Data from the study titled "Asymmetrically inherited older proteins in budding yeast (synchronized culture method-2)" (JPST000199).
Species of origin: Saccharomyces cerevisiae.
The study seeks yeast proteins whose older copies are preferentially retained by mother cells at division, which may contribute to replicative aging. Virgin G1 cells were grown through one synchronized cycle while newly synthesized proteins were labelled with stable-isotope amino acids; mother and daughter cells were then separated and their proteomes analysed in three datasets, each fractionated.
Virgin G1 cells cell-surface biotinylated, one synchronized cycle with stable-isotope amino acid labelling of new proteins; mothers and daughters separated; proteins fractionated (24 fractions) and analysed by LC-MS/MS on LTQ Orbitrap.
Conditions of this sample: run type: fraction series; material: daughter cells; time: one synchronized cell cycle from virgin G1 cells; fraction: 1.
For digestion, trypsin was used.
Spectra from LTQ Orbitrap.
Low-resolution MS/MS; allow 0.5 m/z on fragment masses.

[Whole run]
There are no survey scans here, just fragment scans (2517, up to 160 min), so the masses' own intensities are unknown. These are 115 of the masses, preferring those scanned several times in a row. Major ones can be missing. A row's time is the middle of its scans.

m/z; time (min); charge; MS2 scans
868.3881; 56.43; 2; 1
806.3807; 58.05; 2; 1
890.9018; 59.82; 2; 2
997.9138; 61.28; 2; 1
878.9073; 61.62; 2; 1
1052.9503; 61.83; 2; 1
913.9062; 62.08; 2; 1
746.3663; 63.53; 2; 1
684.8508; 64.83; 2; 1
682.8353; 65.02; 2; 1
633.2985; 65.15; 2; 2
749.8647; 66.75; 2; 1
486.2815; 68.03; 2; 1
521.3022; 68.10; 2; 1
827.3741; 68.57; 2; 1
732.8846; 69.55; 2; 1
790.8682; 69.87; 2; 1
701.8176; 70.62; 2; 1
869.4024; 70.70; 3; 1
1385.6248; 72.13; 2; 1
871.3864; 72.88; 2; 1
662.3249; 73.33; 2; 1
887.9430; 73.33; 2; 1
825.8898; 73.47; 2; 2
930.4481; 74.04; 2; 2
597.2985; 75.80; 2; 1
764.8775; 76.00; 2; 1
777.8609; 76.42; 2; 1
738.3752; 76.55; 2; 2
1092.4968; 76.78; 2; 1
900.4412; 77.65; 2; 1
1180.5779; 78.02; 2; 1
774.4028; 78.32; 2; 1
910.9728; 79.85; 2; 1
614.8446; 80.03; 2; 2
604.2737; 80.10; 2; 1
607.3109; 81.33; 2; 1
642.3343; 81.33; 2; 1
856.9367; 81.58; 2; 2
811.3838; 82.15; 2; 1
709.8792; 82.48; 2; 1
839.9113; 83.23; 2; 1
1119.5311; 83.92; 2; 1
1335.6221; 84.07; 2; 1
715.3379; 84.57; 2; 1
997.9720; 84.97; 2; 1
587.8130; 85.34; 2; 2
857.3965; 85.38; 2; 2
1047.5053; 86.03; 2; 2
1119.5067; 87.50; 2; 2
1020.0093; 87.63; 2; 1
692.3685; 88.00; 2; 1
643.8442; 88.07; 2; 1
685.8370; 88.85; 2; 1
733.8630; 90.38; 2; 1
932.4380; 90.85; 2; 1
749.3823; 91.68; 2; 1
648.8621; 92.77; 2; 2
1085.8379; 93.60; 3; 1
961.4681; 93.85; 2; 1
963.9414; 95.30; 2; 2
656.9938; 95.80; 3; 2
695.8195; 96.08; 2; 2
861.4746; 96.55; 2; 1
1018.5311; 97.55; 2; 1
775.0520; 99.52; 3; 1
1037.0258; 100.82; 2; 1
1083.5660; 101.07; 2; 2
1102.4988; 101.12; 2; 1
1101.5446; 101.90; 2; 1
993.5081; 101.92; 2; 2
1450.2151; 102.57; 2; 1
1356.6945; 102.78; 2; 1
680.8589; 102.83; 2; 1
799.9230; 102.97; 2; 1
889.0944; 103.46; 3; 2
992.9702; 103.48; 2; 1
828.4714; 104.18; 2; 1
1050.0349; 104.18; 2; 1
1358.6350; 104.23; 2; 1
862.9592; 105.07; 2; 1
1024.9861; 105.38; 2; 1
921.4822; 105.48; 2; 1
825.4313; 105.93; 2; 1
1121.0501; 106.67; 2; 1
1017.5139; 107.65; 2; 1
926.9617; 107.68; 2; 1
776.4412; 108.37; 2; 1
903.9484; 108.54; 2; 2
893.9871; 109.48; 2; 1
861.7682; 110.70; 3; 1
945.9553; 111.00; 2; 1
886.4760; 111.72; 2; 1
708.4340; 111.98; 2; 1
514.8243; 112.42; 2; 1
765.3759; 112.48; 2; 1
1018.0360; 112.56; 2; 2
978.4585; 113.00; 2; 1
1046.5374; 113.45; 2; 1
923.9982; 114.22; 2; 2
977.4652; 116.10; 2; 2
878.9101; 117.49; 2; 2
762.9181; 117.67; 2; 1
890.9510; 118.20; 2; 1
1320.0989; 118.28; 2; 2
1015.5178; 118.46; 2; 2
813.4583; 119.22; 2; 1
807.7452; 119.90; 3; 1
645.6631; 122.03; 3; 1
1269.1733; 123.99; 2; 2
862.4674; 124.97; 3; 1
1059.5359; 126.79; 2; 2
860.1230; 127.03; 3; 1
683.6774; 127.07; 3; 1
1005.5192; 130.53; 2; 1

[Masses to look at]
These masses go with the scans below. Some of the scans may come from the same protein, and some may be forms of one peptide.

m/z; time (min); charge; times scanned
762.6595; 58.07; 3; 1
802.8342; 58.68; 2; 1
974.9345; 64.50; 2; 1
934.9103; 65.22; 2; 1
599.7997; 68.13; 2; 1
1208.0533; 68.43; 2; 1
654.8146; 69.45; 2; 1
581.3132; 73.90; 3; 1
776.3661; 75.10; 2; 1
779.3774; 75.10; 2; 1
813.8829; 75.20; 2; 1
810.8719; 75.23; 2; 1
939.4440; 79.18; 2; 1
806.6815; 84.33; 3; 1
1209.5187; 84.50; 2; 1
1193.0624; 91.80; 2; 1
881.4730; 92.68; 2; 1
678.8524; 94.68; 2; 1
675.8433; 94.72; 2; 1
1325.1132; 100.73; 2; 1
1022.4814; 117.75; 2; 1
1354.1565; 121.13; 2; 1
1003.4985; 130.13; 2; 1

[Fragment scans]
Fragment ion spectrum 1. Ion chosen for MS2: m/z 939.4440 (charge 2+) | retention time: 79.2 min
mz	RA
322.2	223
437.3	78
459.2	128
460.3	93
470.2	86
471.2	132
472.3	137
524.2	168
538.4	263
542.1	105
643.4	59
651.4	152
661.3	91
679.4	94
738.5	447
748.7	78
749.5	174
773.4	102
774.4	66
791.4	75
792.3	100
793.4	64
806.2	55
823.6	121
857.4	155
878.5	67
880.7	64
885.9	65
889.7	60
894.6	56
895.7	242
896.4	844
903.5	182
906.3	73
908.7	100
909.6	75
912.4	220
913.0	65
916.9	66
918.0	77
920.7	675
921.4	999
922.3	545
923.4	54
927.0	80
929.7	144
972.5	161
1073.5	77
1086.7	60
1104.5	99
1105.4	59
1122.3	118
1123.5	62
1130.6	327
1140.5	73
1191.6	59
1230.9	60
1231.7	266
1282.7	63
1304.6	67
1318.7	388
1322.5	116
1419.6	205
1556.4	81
Proposed sequence: ENNTTSTGTDLSITDFR[+6.0201]
Estimated probability: 0.90
From: Conserved oligomeric Golgi complex subunit 7 (COG7, P53195)
Fragment assignments: b4 459.2, b5-H2O 542.1, a9 878.5, b9 906.3, y8 972.5, y9 1073.5, y10 1130.6, y11 1231.7, y12 1318.7, y13 1419.6

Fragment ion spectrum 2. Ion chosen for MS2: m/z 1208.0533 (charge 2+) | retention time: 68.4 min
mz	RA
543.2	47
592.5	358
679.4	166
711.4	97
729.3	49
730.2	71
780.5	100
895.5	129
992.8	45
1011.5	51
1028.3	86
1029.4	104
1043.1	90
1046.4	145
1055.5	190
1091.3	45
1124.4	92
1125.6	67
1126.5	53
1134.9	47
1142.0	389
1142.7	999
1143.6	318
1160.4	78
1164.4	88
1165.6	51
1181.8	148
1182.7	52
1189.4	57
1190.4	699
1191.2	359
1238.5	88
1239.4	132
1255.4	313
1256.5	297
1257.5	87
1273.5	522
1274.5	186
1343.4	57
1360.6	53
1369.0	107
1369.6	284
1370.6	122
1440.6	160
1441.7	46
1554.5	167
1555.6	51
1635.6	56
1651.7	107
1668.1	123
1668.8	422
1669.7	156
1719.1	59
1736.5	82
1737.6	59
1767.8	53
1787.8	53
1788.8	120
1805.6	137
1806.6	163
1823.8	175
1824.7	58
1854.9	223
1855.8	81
Proposed sequence: DTNTESVNNANISC[+57.0215]DTSPLQTK[+6.0201]
Estimated probability: 0.99
From: tRNA (guanosine(18)-2'-O)-methyltransferase (TRM3, Q07527)
Fragment assignments: b5-H2O 543.2, y5 592.5, y6 679.4, b7-H2O 729.3, b7-NH3 730.2, y7 780.5, y8 895.5, b10-H2O 1028.3, b10-NH3 1029.4, y19(2+) 1043.1, b10 1046.4, y9 1055.5, y10-H2O 1124.4, y10-H2O M+1 1125.6, y10 1142.7, y10 M+1 1143.6, b11 1160.4, y11 or b12-H2O 1255.4, b12 1273.5, b12 M+1 1274.5, b13-NH3 1343.4, b13 1360.6, y12 1369.6, y12 M+1 1370.6, y13 1440.6, y13 M+1 1441.7, b15 1635.6, y15-NH3 1651.7, y15 1668.8, y15 M+1 1669.7, y16 1767.8, b17 1823.8, b17 M+1 1824.7, y17 1854.9, y17 M+1 1855.8

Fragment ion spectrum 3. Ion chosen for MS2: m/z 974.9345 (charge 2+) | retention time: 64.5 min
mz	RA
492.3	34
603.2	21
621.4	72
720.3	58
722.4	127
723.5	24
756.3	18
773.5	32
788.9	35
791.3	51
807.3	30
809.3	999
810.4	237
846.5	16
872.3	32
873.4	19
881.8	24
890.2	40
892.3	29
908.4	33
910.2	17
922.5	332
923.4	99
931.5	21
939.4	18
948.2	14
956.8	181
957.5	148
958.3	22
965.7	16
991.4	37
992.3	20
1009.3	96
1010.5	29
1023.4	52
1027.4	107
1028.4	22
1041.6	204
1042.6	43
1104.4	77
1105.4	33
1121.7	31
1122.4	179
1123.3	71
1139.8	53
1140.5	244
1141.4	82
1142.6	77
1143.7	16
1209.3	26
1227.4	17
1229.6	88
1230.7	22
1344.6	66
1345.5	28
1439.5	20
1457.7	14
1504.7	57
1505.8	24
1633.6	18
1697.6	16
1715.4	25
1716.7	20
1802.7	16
Proposed sequence: VSEEC[+57.0215]DSTLISTEEESK[+6.0201]
Estimated probability: 0.90
From: Altered inheritance of mitochondria protein 21 (AIM21, P40563)
Fragment assignments: b6 720.3, b7 807.3, y15(2+) 881.8, b8-H2O 890.2, b8 908.4, y9 1041.6, y9 M+1 1042.6, y11 1229.6, y11 M+1 1230.7, y12 1344.6, y12 M+1 1345.5, y13 1504.7, y13 M+1 1505.8

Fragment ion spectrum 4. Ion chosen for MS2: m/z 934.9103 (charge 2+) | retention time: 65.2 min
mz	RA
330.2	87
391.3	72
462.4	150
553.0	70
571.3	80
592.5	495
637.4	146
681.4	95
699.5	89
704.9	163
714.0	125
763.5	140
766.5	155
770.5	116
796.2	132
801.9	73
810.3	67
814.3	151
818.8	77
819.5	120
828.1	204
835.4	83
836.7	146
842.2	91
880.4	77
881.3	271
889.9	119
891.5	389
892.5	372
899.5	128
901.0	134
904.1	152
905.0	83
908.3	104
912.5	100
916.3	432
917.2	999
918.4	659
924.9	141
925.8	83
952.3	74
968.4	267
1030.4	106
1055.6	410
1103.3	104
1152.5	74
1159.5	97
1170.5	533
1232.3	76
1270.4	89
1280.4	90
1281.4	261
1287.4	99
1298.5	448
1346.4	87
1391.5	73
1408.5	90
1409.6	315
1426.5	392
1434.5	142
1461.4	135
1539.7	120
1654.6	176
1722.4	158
Proposed sequence: TIDIQQDSSDENDNFK
Estimated probability: 0.99
From: Factor arrest protein 11 (FAR11, P53917)
Fragment assignments: b3 330.2, y3-NH3 391.3, b5 571.3, y5 637.4, b6-H2O 681.4, b6 699.5, y12-H2O(2+) 704.9, y12(2+) 714.0, y6 766.5, y13(2+) 770.5, b7-H2O 796.2, b7 814.3, y14-H2O(2+) 818.8, y14(2+) 828.1, y7 881.3, y8 968.4, y9 1055.6, b10 1103.3, y10-H2O 1152.5, y10 1170.5, b11 1232.3, y11-H2O 1280.4, y11 1298.5, b12 1346.4, y12-H2O 1408.5, y12-NH3 1409.6, y12 1426.5, b13 1461.4, y13 1539.7, y14 1654.6

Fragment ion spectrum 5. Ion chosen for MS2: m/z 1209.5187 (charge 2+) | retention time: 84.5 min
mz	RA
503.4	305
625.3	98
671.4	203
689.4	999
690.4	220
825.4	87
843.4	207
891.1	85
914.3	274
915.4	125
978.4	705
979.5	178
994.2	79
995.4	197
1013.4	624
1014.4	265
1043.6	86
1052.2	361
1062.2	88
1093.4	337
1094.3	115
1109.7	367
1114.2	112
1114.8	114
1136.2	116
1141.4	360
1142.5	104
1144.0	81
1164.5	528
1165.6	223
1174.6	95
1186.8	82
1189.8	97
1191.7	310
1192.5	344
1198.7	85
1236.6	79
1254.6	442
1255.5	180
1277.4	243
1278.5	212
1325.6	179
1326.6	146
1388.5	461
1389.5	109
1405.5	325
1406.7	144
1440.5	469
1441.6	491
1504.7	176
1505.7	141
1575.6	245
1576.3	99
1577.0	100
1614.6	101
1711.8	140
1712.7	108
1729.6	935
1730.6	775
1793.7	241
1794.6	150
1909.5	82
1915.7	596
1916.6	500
Proposed sequence: AEDGHDSMAVQIADSSDWPQMK
Estimated probability: 0.99
From: Diphosphomevalonate decarboxylase (MVD1, P32377)
Fragment assignments: y4 503.4, b6 625.3, y5-H2O 671.4, y5 689.4, y5 M+1 690.4, b8-H2O 825.4, b8 843.4, b9 914.3, b9 M+1 915.4, y8 978.4, y8 M+1 979.5, b10-H2O 995.4, b10 1013.4, b10 M+1 1014.4, y19(2+) 1052.2, y9 1093.4, y9 M+1 1094.3, y20(2+) 1109.7, b11 1141.4, b11 M+1 1142.5, y10 1164.5, y10 M+1 1165.6, b12-H2O 1236.6, b12 1254.6, b12 M+1 1255.5, y11 1277.4, y11 M+1 1278.5, b13 1325.6, b13 M+1 1326.6, y12 1405.5, y12 M+1 1406.7, b14 1440.5, b14 M+1 1441.6, y13 1504.7, y13 M+1 1505.7, y14 1575.6, b16 1614.6, b17-H2O 1711.8, b17 1729.6, b17 M+1 1730.6, y16 1793.7, y16 M+1 1794.6, b18 1915.7, b18 M+1 1916.6

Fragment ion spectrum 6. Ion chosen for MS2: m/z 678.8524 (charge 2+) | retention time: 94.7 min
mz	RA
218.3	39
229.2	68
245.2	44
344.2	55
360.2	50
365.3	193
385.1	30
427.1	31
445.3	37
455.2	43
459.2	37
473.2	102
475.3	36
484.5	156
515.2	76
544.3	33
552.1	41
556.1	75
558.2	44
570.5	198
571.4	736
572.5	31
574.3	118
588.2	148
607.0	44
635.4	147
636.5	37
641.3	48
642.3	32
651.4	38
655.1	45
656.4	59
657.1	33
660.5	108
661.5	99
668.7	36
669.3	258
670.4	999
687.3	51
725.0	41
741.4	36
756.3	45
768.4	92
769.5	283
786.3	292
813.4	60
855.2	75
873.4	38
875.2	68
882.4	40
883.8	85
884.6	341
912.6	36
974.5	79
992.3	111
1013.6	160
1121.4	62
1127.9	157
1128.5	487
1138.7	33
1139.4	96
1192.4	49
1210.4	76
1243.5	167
Proposed sequence: IDDEDVVSLFAK[+6.0201]
Estimated probability: 0.99
From: Ribosome-interacting GTPase 2 (RBG2, P53295)
Fragment assignments: b2 229.2, b3 344.2, a4 445.3, b4-H2O 455.2, b4 473.2, y4 484.5, y5 571.4, y5 M+1 572.5, b5 588.2, b6-H2O 669.3, y6 670.4, b6 687.3, b7-H2O 768.4, y7 769.5, b7 786.3, b8 873.4, y8 884.6, y9 1013.6, y10 1128.5, y11 1243.5

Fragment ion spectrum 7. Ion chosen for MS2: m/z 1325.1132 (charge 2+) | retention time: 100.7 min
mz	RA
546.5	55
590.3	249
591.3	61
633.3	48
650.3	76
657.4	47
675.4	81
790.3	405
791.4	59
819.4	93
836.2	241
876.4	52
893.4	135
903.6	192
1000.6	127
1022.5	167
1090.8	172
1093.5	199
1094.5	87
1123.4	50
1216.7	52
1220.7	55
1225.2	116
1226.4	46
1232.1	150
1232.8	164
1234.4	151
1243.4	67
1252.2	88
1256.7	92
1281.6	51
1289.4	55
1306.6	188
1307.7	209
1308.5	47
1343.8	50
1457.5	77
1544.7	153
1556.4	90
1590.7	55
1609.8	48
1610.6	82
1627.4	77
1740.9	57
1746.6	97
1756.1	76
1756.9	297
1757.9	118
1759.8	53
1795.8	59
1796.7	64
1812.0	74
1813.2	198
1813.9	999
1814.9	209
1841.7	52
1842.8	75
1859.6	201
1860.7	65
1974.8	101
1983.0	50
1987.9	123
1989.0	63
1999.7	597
Proposed sequence: C[+57.0215]QDFVWGPDSNSYALIDETGQIK[+6.0201]
Estimated probability: 0.99
From: Coatomer subunit beta' (SEC27, P41811)
Fragment assignments: b5-NH3 633.3, b5 650.3, b6-NH3 819.4, b6 836.2, b7-NH3 876.4, b7 893.4, y18(2+) 1000.6, y9 1022.5, y10 1093.5, y10 M+1 1094.5, y11 1256.7, b11-NH3 1289.4, b11 1306.6, y12 1343.8, y13 1457.5, y14 1544.7, b13 1556.4, b14-H2O 1609.8, b14-NH3 1610.6, b15 1740.9, y16 1756.9, y16 M+1 1757.9, y17-H2O 1795.8, y17-H2O M+1 1796.7, y17 1813.9, y17 M+1 1814.9, y18-NH3 1983.0, y18 1999.7

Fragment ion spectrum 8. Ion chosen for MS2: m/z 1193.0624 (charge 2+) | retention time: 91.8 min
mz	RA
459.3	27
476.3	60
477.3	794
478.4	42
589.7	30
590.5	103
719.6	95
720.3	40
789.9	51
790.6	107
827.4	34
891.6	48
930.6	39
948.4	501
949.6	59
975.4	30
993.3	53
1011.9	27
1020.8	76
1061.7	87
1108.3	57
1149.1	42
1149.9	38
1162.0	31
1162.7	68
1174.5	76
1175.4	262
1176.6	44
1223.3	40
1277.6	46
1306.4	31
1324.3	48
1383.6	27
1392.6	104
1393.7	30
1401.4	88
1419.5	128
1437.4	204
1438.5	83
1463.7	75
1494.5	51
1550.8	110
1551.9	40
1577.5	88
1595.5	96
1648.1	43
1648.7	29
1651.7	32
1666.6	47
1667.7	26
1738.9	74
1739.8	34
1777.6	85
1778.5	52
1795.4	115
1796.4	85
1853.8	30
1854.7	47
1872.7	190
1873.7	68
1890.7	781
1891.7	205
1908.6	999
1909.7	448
Proposed sequence: VMDWDSTSADDTIGTAEIPLNK[+6.0201]
Estimated probability: 0.99
From: Tricalbin-1 (TCB1, Q12466)
Fragment assignments: y4-H2O 459.3, y4 477.3, y4 M+1 478.4, y5 590.5, y6 719.6, y7 790.6, y8 891.6, y9 948.4, b9-H2O 975.4, b9 993.3, y10 1061.7, b10 1108.3, y11 1162.7, b11 1223.3, y12 1277.6, b12-H2O 1306.4, b12 1324.3, y13 1392.6, y13 M+1 1393.7, b13-H2O 1419.5, b13 1437.4, b13 M+1 1438.5, y14 1463.7, b14 1494.5, y15 1550.8, y15 M+1 1551.9, b15-H2O 1577.5, b15 1595.5, b16-H2O 1648.7, y16 1651.7, b16 1666.6, b16 M+1 1667.7, y17 1738.9, y17 M+1 1739.8, b17-H2O 1777.6, b17-H2O M+1 1778.5, b17 1795.4, b17 M+1 1796.4, y18 1853.8, b18-H2O 1890.7, b18-H2O M+1 1891.7, b18 1908.6, b18 M+1 1909.7

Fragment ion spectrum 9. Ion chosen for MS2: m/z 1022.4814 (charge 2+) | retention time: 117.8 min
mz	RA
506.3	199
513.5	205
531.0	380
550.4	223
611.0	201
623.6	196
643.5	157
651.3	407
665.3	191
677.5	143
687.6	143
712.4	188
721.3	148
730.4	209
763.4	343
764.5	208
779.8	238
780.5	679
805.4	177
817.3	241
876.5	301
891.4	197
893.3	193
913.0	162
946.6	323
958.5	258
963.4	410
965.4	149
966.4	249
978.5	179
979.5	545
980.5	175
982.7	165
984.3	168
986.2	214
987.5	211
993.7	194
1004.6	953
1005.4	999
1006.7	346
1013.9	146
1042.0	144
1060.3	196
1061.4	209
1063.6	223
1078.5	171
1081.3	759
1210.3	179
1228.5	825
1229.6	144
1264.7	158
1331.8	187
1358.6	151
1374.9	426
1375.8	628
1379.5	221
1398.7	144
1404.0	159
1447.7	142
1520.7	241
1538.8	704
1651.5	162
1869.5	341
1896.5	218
Proposed sequence: SDGFVYFFDWDNGTLVR[+6.0201]
Estimated probability: 0.99
From: Coatomer subunit beta' (SEC27, P41811)
Fragment assignments: b5 506.3, b6-H2O 651.3, y6 665.3, y7 780.5, b8 963.4, y8 966.4, b9-H2O 1060.3, y9-H2O 1063.6, b9 1078.5, y9 1081.3, y10 1228.5, y10 M+1 1229.6, b10 1264.7, y11-NH3 1358.6, y11 1375.8, b11 1379.5, y12-H2O 1520.7, y12 1538.8, b14 1651.5

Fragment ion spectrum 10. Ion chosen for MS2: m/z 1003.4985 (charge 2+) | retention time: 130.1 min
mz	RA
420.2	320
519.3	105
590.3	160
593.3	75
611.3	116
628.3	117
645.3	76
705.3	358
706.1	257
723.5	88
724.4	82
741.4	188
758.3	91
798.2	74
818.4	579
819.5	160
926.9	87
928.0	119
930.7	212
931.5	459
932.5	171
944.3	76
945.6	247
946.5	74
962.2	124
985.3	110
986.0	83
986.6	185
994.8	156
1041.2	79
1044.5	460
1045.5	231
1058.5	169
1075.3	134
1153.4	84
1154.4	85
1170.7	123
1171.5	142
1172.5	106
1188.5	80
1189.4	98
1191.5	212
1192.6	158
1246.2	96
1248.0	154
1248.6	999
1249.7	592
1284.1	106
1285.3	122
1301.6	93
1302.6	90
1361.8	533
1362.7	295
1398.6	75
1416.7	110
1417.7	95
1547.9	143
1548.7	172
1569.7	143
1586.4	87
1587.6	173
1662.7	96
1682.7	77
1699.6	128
Proposed sequence: NNDDGELGFLILDAVLC[+57.0215]K
Estimated probability: 0.99
From: Replication factor A protein 3 (RFA3, P26755)
Fragment assignments: y3 420.2, y4 519.3, y5 590.3, b6-NH3 628.3, b6 645.3, y6 705.3, b7-NH3 741.4, b7 758.3, b8-NH3 798.2, y7 818.4, y7 M+1 819.5, y8 931.5, y8 M+1 932.5, b9-H2O 944.3, b9 962.2, y9 1044.5, y9 M+1 1045.5, b10-NH3 1058.5, b10 1075.3, b11-NH3 1171.5, b11-NH3 M+1 1172.5, b11 1188.5, y10 1191.5, y10 M+1 1192.6, y11 1248.6, y11 M+1 1249.7, b12 1301.6, b12 M+1 1302.6, y12 1361.8, y12 M+1 1362.7, b13-H2O 1398.6, b13 1416.7, b13 M+1 1417.7, y14 1547.9, b15-NH3 1569.7, y15 1662.7, b16-NH3 1682.7, b16 1699.6

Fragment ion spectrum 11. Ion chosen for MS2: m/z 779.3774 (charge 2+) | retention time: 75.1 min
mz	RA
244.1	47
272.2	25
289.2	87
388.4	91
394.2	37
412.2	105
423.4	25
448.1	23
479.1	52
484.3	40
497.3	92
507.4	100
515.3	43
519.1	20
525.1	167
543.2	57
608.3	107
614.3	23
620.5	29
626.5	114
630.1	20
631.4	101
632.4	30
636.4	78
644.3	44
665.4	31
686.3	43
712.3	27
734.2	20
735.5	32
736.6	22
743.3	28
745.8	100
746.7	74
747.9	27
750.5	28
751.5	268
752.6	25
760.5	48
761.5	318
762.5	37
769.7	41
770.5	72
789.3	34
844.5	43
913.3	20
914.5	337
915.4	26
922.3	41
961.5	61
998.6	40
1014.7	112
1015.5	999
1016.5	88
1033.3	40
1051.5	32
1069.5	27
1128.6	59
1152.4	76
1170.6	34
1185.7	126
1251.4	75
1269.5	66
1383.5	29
Proposed sequence: EGGEGITYDELVNR[+6.0201]
Estimated probability: 0.99
From: Transcription elongation factor SPT5 (SPT5, P27692)
Fragment assignments: b3 244.1, y3 394.2, b5-H2O 412.2, y4 507.4, a6 515.3, b6-H2O 525.1, b6 543.2, y5 636.4, b7 644.3, y12(2+) 686.3, y6 751.5, y6 M+1 752.6, parent-H2O(2+) 770.5, b8-H2O 789.3, y7 914.5, y7 M+1 915.4, b9 922.3, y8-NH3 998.6, y8 1015.5, y8 M+1 1016.5, b10 1051.5, y9 1128.6, y10 1185.7

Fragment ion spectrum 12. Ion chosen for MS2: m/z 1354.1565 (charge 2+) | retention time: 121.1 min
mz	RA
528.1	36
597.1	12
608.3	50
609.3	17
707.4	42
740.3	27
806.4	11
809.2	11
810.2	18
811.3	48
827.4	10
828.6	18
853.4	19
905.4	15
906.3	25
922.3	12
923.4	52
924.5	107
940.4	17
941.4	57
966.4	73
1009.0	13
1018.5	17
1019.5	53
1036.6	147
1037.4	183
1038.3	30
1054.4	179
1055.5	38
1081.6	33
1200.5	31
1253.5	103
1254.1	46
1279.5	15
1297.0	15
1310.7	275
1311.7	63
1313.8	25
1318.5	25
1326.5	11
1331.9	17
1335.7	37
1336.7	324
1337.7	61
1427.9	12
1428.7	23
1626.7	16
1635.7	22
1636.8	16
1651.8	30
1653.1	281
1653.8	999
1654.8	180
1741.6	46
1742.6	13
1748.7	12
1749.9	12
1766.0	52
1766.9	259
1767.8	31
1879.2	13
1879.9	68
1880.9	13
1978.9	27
Proposed sequence: NSPAEDDVIIPQDILDC[+57.0215]VVTNSMR[+6.0201]
Estimated probability: 0.90
From: Nucleoporin NUP85 (NUP85, P46673)
Fragment assignments: b8-NH3 811.3, b9-H2O 923.4, b9-NH3 924.5, b9 941.4, b10-H2O 1036.6, b10-NH3 1037.4, b10-NH3 M+1 1038.3, b10 1054.4, b10 M+1 1055.5, y10 1200.5, y22(2+) 1253.5, y11 1313.8, y12 1428.7, y14-H2O 1635.7, y14 1653.8, y14 M+1 1654.8, y15 1766.9, y15 M+1 1767.8, y16 1879.9, y16 M+1 1880.9, y17 1978.9

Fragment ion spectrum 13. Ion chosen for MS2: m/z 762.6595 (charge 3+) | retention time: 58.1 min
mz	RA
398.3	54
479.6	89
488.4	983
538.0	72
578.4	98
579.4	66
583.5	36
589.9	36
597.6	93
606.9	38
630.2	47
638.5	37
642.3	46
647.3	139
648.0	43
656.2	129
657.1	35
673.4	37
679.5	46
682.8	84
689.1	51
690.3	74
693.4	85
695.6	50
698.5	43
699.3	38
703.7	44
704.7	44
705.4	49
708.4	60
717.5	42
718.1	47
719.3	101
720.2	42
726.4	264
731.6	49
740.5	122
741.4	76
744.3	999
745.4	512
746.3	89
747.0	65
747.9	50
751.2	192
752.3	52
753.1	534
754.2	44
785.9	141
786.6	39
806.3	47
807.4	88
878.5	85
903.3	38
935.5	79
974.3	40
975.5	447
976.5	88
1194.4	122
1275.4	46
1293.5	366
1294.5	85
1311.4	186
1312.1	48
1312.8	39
Proposed sequence: EGDDSNVNHEDVPANDQQFR
Estimated probability: 0.90
From: MAP-homologous protein 1 (MHP1, P43638)
Fragment assignments: y8(2+) 488.4, y4 578.4, b11(2+) 606.9, b12-H2O(2+) 647.3, b12(2+) 656.2, y5 693.4, b7 717.5, b14(2+) 740.5, y6 807.4, y7 878.5, y16(2+) 935.5, y8 975.5, y8 M+1 976.5, b12-H2O 1293.5, b12-H2O M+1 1294.5

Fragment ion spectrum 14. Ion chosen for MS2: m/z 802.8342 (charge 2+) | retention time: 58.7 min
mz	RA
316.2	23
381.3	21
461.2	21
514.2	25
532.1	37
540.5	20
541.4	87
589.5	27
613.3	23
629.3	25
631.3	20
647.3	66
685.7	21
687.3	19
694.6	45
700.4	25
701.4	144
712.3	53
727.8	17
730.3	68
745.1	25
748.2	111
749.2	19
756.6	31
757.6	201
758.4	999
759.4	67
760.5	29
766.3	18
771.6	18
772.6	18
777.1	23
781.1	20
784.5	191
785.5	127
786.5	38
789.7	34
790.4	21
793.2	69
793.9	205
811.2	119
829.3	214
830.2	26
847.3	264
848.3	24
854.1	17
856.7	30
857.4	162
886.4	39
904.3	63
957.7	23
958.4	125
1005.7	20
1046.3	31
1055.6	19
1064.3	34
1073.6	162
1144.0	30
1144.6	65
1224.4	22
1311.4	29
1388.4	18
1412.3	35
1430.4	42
Proposed sequence: SEDEADTVGC[+57.0215]C[+57.0215]SLR[+6.0201]
Estimated probability: 0.99
From: DNA topoisomerase 1 (TOP1, P04786)
Fragment assignments: y3 381.3, b4 461.2, b5-H2O 514.2, b5 532.1, y4 541.4, b6-H2O 629.3, b6 647.3, y5 701.4, b7-H2O 730.3, b7 748.2, b7 M+1 749.2, y6 758.4, parent-H2O(2+) 793.9, b8-H2O 829.3, b8-H2O M+1 830.2, b8 847.3, b8 M+1 848.3, y7 857.4, b9-H2O 886.4, b9 904.3, y8 958.4, b10-H2O 1046.3, b10 1064.3, y9 1073.6, y10 1144.6, b11 1224.4, b12 1311.4

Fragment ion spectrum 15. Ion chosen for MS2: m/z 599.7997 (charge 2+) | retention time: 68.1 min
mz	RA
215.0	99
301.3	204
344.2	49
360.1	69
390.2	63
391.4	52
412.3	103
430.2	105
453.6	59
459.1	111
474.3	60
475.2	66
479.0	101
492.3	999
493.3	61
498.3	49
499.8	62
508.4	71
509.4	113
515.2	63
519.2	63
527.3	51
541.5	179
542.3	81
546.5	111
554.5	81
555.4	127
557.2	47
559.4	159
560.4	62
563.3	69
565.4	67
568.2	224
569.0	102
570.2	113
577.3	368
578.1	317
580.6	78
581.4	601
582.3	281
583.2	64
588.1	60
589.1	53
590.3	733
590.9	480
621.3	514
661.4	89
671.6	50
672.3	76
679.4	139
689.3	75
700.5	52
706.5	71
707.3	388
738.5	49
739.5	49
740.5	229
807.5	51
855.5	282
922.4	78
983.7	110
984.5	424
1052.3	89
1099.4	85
Proposed sequence: VDEDLEPTFK[+6.0201]
Estimated probability: 0.95
From: Serine/threonine-protein phosphatase PP1-1 (SIT4, P20604)
Fragment assignments: b2 215.0, b3 344.2, b4 459.1, y4 498.3, parent-H2O(2+) 590.9, y6 740.5, y7 855.5, y8 984.5, y9 1099.4

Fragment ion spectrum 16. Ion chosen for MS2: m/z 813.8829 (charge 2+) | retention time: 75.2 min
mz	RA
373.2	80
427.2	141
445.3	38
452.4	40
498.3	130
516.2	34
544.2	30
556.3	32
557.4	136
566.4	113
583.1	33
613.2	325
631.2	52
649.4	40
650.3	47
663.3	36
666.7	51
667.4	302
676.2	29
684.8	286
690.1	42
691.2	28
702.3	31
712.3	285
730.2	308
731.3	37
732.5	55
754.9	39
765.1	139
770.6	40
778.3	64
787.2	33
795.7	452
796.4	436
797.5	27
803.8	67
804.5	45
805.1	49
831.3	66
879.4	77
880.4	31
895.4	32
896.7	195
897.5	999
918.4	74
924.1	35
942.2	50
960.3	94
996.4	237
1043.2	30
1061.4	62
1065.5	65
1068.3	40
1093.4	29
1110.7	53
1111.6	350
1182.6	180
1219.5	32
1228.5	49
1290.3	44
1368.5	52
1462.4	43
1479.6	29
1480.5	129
Proposed sequence: EEWADVTETNDALK[+6.0201]
Estimated probability: 0.99
From: Synaptobrevin homolog YKT6 (YKT6, P36015)
Fragment assignments: b3-H2O 427.2, b3 445.3, y4 452.4, b4-H2O 498.3, b4 516.2, y10(2+) 556.3, y5 566.4, b5-H2O 613.2, b5 631.2, y6-H2O 649.4, y6-NH3 650.3, y6 667.4, y12(2+) 684.8, a6 702.3, b6-H2O 712.3, b6 730.2, b6 M+1 731.3, y7-H2O 778.3, y7 796.4, y7 M+1 797.5, b7 831.3, y8-H2O 879.4, y8 897.5, b8-H2O 942.2, b8 960.3, y9 996.4, b9 1061.4, y10 1111.6, y11 1182.6, b11 1290.3, y12 1368.5, y13-H2O 1479.6

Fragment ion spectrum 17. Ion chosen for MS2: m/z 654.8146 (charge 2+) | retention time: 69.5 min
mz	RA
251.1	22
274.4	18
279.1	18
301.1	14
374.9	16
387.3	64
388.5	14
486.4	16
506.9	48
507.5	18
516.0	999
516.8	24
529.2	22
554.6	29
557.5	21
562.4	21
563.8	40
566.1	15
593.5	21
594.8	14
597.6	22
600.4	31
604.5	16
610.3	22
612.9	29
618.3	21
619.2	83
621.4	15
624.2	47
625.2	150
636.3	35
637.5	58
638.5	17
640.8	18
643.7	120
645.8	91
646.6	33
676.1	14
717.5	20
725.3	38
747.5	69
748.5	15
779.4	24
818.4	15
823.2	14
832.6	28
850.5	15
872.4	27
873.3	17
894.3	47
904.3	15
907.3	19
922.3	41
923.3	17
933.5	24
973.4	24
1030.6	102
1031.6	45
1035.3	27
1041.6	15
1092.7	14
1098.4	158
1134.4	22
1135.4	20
Proposed sequence: DYPDTC[+57.0215]AVIVR
Estimated probability: 0.99
From: Methylthioribulose-1-phosphate dehydratase (MDE1, P47095)
Fragment assignments: a2 251.1, y3 387.3, y3 M+1 388.5, y9(2+) 516.0, y5 557.5, parent-H2O(2+) 645.8, y6 717.5, a8 894.3, b8 922.3, b8 M+1 923.3, y8 933.5, y9 1030.6, y9 M+1 1031.6, b9 1035.3, b10 1134.4, b10 M+1 1135.4

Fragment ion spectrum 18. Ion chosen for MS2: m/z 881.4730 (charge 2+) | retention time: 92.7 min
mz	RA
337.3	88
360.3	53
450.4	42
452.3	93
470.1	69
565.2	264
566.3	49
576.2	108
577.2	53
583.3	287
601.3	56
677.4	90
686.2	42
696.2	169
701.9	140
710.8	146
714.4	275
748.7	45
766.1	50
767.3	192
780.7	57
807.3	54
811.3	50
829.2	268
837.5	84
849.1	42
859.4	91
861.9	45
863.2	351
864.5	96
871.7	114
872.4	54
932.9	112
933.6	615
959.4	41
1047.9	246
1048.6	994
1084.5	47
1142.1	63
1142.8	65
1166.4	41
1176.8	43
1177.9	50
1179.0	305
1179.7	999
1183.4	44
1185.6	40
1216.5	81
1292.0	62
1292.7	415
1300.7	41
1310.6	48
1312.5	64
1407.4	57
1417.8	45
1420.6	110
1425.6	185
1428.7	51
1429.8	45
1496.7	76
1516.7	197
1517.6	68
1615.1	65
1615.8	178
Proposed sequence: EVIQIMDPEQEIALK[+6.0201]
Estimated probability: 0.99
From: NifU-like protein, mitochondrial (NFU1, P32860)
Fragment assignments: y3 337.3, y4 450.4, b4-H2O 452.3, b4 470.1, b5-H2O 565.2, b5 583.3, b6-H2O 696.2, y12-H2O(2+) 701.9, y12(2+) 710.8, b6 714.4, y13(2+) 767.3, b7-H2O 811.3, b7 829.2, parent-H2O(2+) 872.4, y8 933.6, y9 1048.6, y10 1179.7, b10 1183.4, y11 1292.7, b11 1312.5, y12 1420.6, b12 1425.6, b13 1496.7, y13-NH3 1516.7, y13-NH3 M+1 1517.6, y14-H2O 1615.1, y14-NH3 1615.8

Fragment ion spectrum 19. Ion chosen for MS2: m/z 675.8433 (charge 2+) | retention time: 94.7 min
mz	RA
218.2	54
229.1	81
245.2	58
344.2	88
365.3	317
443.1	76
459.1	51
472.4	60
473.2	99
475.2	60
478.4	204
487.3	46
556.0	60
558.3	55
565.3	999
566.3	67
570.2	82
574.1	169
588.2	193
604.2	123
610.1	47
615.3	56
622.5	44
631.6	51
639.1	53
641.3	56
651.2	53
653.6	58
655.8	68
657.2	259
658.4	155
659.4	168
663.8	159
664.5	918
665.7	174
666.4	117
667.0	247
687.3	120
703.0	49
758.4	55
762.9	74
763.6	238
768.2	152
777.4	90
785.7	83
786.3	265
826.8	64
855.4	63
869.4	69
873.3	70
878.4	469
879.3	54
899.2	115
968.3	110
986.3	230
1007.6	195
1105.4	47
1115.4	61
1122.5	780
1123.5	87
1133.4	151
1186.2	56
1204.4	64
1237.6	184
Compared with scan 6, this peptide measures about 6.02 Da lighter. The peaks in common include that scan's b2, b3, b4, b5, b6, b7 and b8. Shifted by that mass: scan 6's y4 to 478.4, y5 to 565.3, y6 to 664.5, y7 to 763.6, y8 to 878.4.
Proposed sequence: IDDEDVVSLFAK
Estimated probability: 0.99
From: Ribosome-interacting GTPase 2 (RBG2, P53295)
Fragment assignments: y2 218.2, b2 229.1, b3 344.2, y3 365.3, b4 473.2, y4 478.4, y5 565.3, y5 M+1 566.3, b5-H2O 570.2, b5 588.2, y6 664.5, parent-H2O(2+) 667.0, b6 687.3, a7 758.4, y7 763.6, b7-H2O 768.2, b7 786.3, b8-H2O 855.4, b8 873.3, y8 878.4, y8 M+1 879.3, b9 986.3, y9 1007.6, b10-H2O 1115.4, y10 1122.5, y10 M+1 1123.5, b10 1133.4, y11 1237.6

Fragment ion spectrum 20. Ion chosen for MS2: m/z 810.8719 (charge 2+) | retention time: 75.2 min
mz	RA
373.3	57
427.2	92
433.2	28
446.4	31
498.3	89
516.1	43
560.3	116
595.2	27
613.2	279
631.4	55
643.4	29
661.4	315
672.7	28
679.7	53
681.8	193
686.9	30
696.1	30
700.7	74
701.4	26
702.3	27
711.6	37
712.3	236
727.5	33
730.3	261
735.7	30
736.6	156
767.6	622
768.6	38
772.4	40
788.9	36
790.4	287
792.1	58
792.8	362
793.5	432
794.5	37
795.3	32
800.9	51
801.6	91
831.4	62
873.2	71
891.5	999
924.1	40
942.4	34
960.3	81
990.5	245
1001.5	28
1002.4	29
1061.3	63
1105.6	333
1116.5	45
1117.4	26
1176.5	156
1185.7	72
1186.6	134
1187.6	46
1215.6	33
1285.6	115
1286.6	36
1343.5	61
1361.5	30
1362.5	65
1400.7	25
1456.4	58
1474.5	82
Against scan 16, the neutral mass is about 6.02 Da lighter. The peaks in common include that scan's b4, b6, b7, b8 and b9. Moved by the same mass: that scan's y5 to 560.3, y6 to 661.4, y7 to 790.4, y8 to 891.5, y9 to 990.5.
Proposed sequence: EEWADVTETNDALK
Estimated probability: 0.99
From: Synaptobrevin homolog YKT6 (YKT6, P36015)
Fragment assignments: b3-H2O 427.2, b4-H2O 498.3, b4 516.1, y5 560.3, b5-H2O 613.2, y6-H2O 643.4, y6 661.4, y12(2+) 681.8, a6 702.3, b6-H2O 712.3, b6 730.3, y7-H2O 772.4, y7 790.4, parent-H2O(2+) 801.6, b7 831.4, y8 891.5, b8-H2O 942.4, b8 960.3, y9 990.5, b9 1061.3, y10 1105.6, y11 1176.5, b12-H2O 1343.5, b12 1361.5, b13 1474.5

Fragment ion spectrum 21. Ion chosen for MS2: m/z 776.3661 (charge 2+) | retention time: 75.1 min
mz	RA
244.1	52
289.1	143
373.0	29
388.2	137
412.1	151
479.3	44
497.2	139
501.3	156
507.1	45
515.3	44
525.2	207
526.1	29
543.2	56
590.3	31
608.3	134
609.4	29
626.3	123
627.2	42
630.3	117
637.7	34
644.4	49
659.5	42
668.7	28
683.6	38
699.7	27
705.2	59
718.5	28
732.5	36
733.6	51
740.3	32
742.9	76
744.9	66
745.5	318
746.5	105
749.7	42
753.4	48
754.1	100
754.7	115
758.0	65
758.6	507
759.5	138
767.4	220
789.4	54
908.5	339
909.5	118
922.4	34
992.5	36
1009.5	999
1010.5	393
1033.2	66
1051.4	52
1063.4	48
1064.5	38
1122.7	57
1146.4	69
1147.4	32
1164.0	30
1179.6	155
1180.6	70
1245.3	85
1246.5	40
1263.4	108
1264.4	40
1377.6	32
Compared with scan 11, the neutral mass is about 6.02 Da lighter. Shared peaks include that scan's b3, b6, b9 and b10. Moved by the same mass: scan 11's y3 to 388.2, y4 to 501.3, y5 to 630.3, y6 to 745.5, y7 to 908.5.
Proposed sequence: EGGEGITYDELVNR
Estimated probability: 0.99
From: Transcription elongation factor SPT5 (SPT5, P27692)
Fragment assignments: b3 244.1, y2 289.1, b4 373.0, y3 388.2, b5-H2O 412.1, y4 501.3, a6 515.3, b6-H2O 525.2, b6-H2O M+1 526.1, b6 543.2, y10(2+) 590.3, b7-H2O 626.3, b7-H2O M+1 627.2, y5 630.3, y6 745.5, y6 M+1 746.5, parent-H2O(2+) 767.4, b8-H2O 789.4, y7 908.5, y7 M+1 909.5, b9 922.4, y8-NH3 992.5, y8 1009.5, y8 M+1 1010.5, b10 1051.4, y9 1122.7, b11-H2O 1146.4, b11-H2O M+1 1147.4, y10 1179.6, y10 M+1 1180.6, b12 1263.4, b12 M+1 1264.4, b13 1377.6

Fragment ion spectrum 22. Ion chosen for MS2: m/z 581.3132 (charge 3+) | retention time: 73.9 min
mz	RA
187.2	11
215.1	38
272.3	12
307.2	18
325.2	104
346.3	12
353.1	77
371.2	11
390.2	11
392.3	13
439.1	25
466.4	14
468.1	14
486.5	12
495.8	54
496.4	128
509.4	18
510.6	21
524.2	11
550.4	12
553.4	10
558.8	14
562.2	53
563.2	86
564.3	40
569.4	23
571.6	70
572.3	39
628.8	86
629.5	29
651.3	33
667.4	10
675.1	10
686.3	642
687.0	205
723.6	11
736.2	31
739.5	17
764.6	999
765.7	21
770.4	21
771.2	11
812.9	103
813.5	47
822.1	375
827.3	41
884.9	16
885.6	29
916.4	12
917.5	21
Proposed sequence: VDGVDGEVELDDK[+6.0201]LVK[+6.0201]
Estimated probability: 0.90
From: Glycine--tRNA ligase 1, mitochondrial (GRS1, P38088)
Fragment assignments: b2 215.1, b4-H2O 353.1, y11(2+) 628.8, y12(2+) 686.3, y13(2+) 736.2, y14(2+) 764.6, y15-H2O(2+) 812.9, y15(2+) 822.1

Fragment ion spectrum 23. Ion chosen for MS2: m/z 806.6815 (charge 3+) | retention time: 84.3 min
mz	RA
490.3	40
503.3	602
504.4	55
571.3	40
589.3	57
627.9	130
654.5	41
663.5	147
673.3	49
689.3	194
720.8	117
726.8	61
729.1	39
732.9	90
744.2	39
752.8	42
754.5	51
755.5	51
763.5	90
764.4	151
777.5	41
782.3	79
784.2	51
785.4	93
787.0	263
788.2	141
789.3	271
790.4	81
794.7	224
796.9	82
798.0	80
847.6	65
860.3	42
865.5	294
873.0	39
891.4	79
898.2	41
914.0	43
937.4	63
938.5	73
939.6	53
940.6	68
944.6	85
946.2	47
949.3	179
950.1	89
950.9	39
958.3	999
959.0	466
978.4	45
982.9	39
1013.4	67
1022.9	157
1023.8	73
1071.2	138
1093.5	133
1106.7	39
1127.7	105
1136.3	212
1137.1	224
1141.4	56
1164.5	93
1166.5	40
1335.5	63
The same neutral mass as scan 5, at another charge and at about the same time. Recurring here: scan 5's b10, b11, y4, y5, y8, y9 and y10.
Proposed sequence: AEDGHDSMAVQIADSSDWPQMK
Estimated probability: 0.99
From: Diphosphomevalonate decarboxylase (MVD1, P32377)
Fragment assignments: y4 503.3, y4 M+1 504.4, b11(2+) 571.3, b12(2+) 627.9, b13(2+) 663.5, y5 689.3, b14(2+) 720.8, y13(2+) 752.8, b15(2+) 764.4, b17(2+) 865.5, y7 891.4, b18(2+) 958.3, y8 978.4, b10 1013.4, b20(2+) 1071.2, y9 1093.5, b21-H2O(2+) 1127.7, b21(2+) 1136.3, b11 1141.4, y10 1164.5

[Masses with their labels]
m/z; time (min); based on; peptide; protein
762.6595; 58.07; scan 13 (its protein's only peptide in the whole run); EGDDSNVNHEDVPANDQQFR; MHP1 (rests on one peptide)
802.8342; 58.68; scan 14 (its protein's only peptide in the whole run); SEDEADTVGC[+57.0215]C[+57.0215]SLR[+6.0201]; TOP1 (rests on one peptide)
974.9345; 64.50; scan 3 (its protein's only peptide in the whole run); VSEEC[+57.0215]DSTLISTEEESK[+6.0201]; AIM21 (rests on one peptide)
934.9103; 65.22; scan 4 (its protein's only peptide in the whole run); TIDIQQDSSDENDNFK; FAR11 (rests on one peptide)
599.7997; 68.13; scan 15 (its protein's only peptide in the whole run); VDEDLEPTFK[+6.0201]; SIT4 (rests on one peptide)
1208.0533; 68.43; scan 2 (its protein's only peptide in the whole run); DTNTESVNNANISC[+57.0215]DTSPLQTK[+6.0201]; TRM3 (rests on one peptide)
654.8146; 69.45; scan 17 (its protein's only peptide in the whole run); DYPDTC[+57.0215]AVIVR; MDE1 (rests on one peptide)
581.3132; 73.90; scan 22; VDGVDGEVELDDK[+6.0201]LVK[+6.0201]; GRS1
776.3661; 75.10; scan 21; EGGEGITYDELVNR; SPT5
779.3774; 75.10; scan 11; EGGEGITYDELVNR[+6.0201]; SPT5
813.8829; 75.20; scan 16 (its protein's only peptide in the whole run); EEWADVTETNDALK[+6.0201]; YKT6 (rests on one peptide)
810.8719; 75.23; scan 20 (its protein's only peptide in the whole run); EEWADVTETNDALK; YKT6 (rests on one peptide)
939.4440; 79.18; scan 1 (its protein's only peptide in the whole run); ENNTTSTGTDLSITDFR[+6.0201]; COG7 (rests on one peptide)
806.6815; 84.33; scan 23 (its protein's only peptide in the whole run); AEDGHDSMAVQIADSSDWPQMK; MVD1 (rests on one peptide)
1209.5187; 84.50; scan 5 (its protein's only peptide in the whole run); AEDGHDSMAVQIADSSDWPQMK; MVD1 (rests on one peptide)
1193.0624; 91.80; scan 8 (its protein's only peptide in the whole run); VMDWDSTSADDTIGTAEIPLNK[+6.0201]; TCB1 (rests on one peptide)
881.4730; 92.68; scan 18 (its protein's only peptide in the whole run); EVIQIMDPEQEIALK[+6.0201]; NFU1 (rests on one peptide)
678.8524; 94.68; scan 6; IDDEDVVSLFAK[+6.0201]; RBG2
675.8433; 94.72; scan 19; IDDEDVVSLFAK; RBG2
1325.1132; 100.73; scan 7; C[+57.0215]QDFVWGPDSNSYALIDETGQIK[+6.0201]; SEC27
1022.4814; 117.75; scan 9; SDGFVYFFDWDNGTLVR[+6.0201]; SEC27
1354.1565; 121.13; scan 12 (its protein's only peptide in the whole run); NSPAEDDVIIPQDILDC[+57.0215]VVTNSMR[+6.0201]; NUP85 (rests on one peptide)
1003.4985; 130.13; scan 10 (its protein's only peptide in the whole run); NNDDGELGFLILDAVLC[+57.0215]K; RFA3 (rests on one peptide)

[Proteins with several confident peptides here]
- Scans 7 and 9: 2 peptides of Coatomer subunit beta' (SEC27, P41811). These scans cover residues 395-417 and 449-465 of its 889 residues.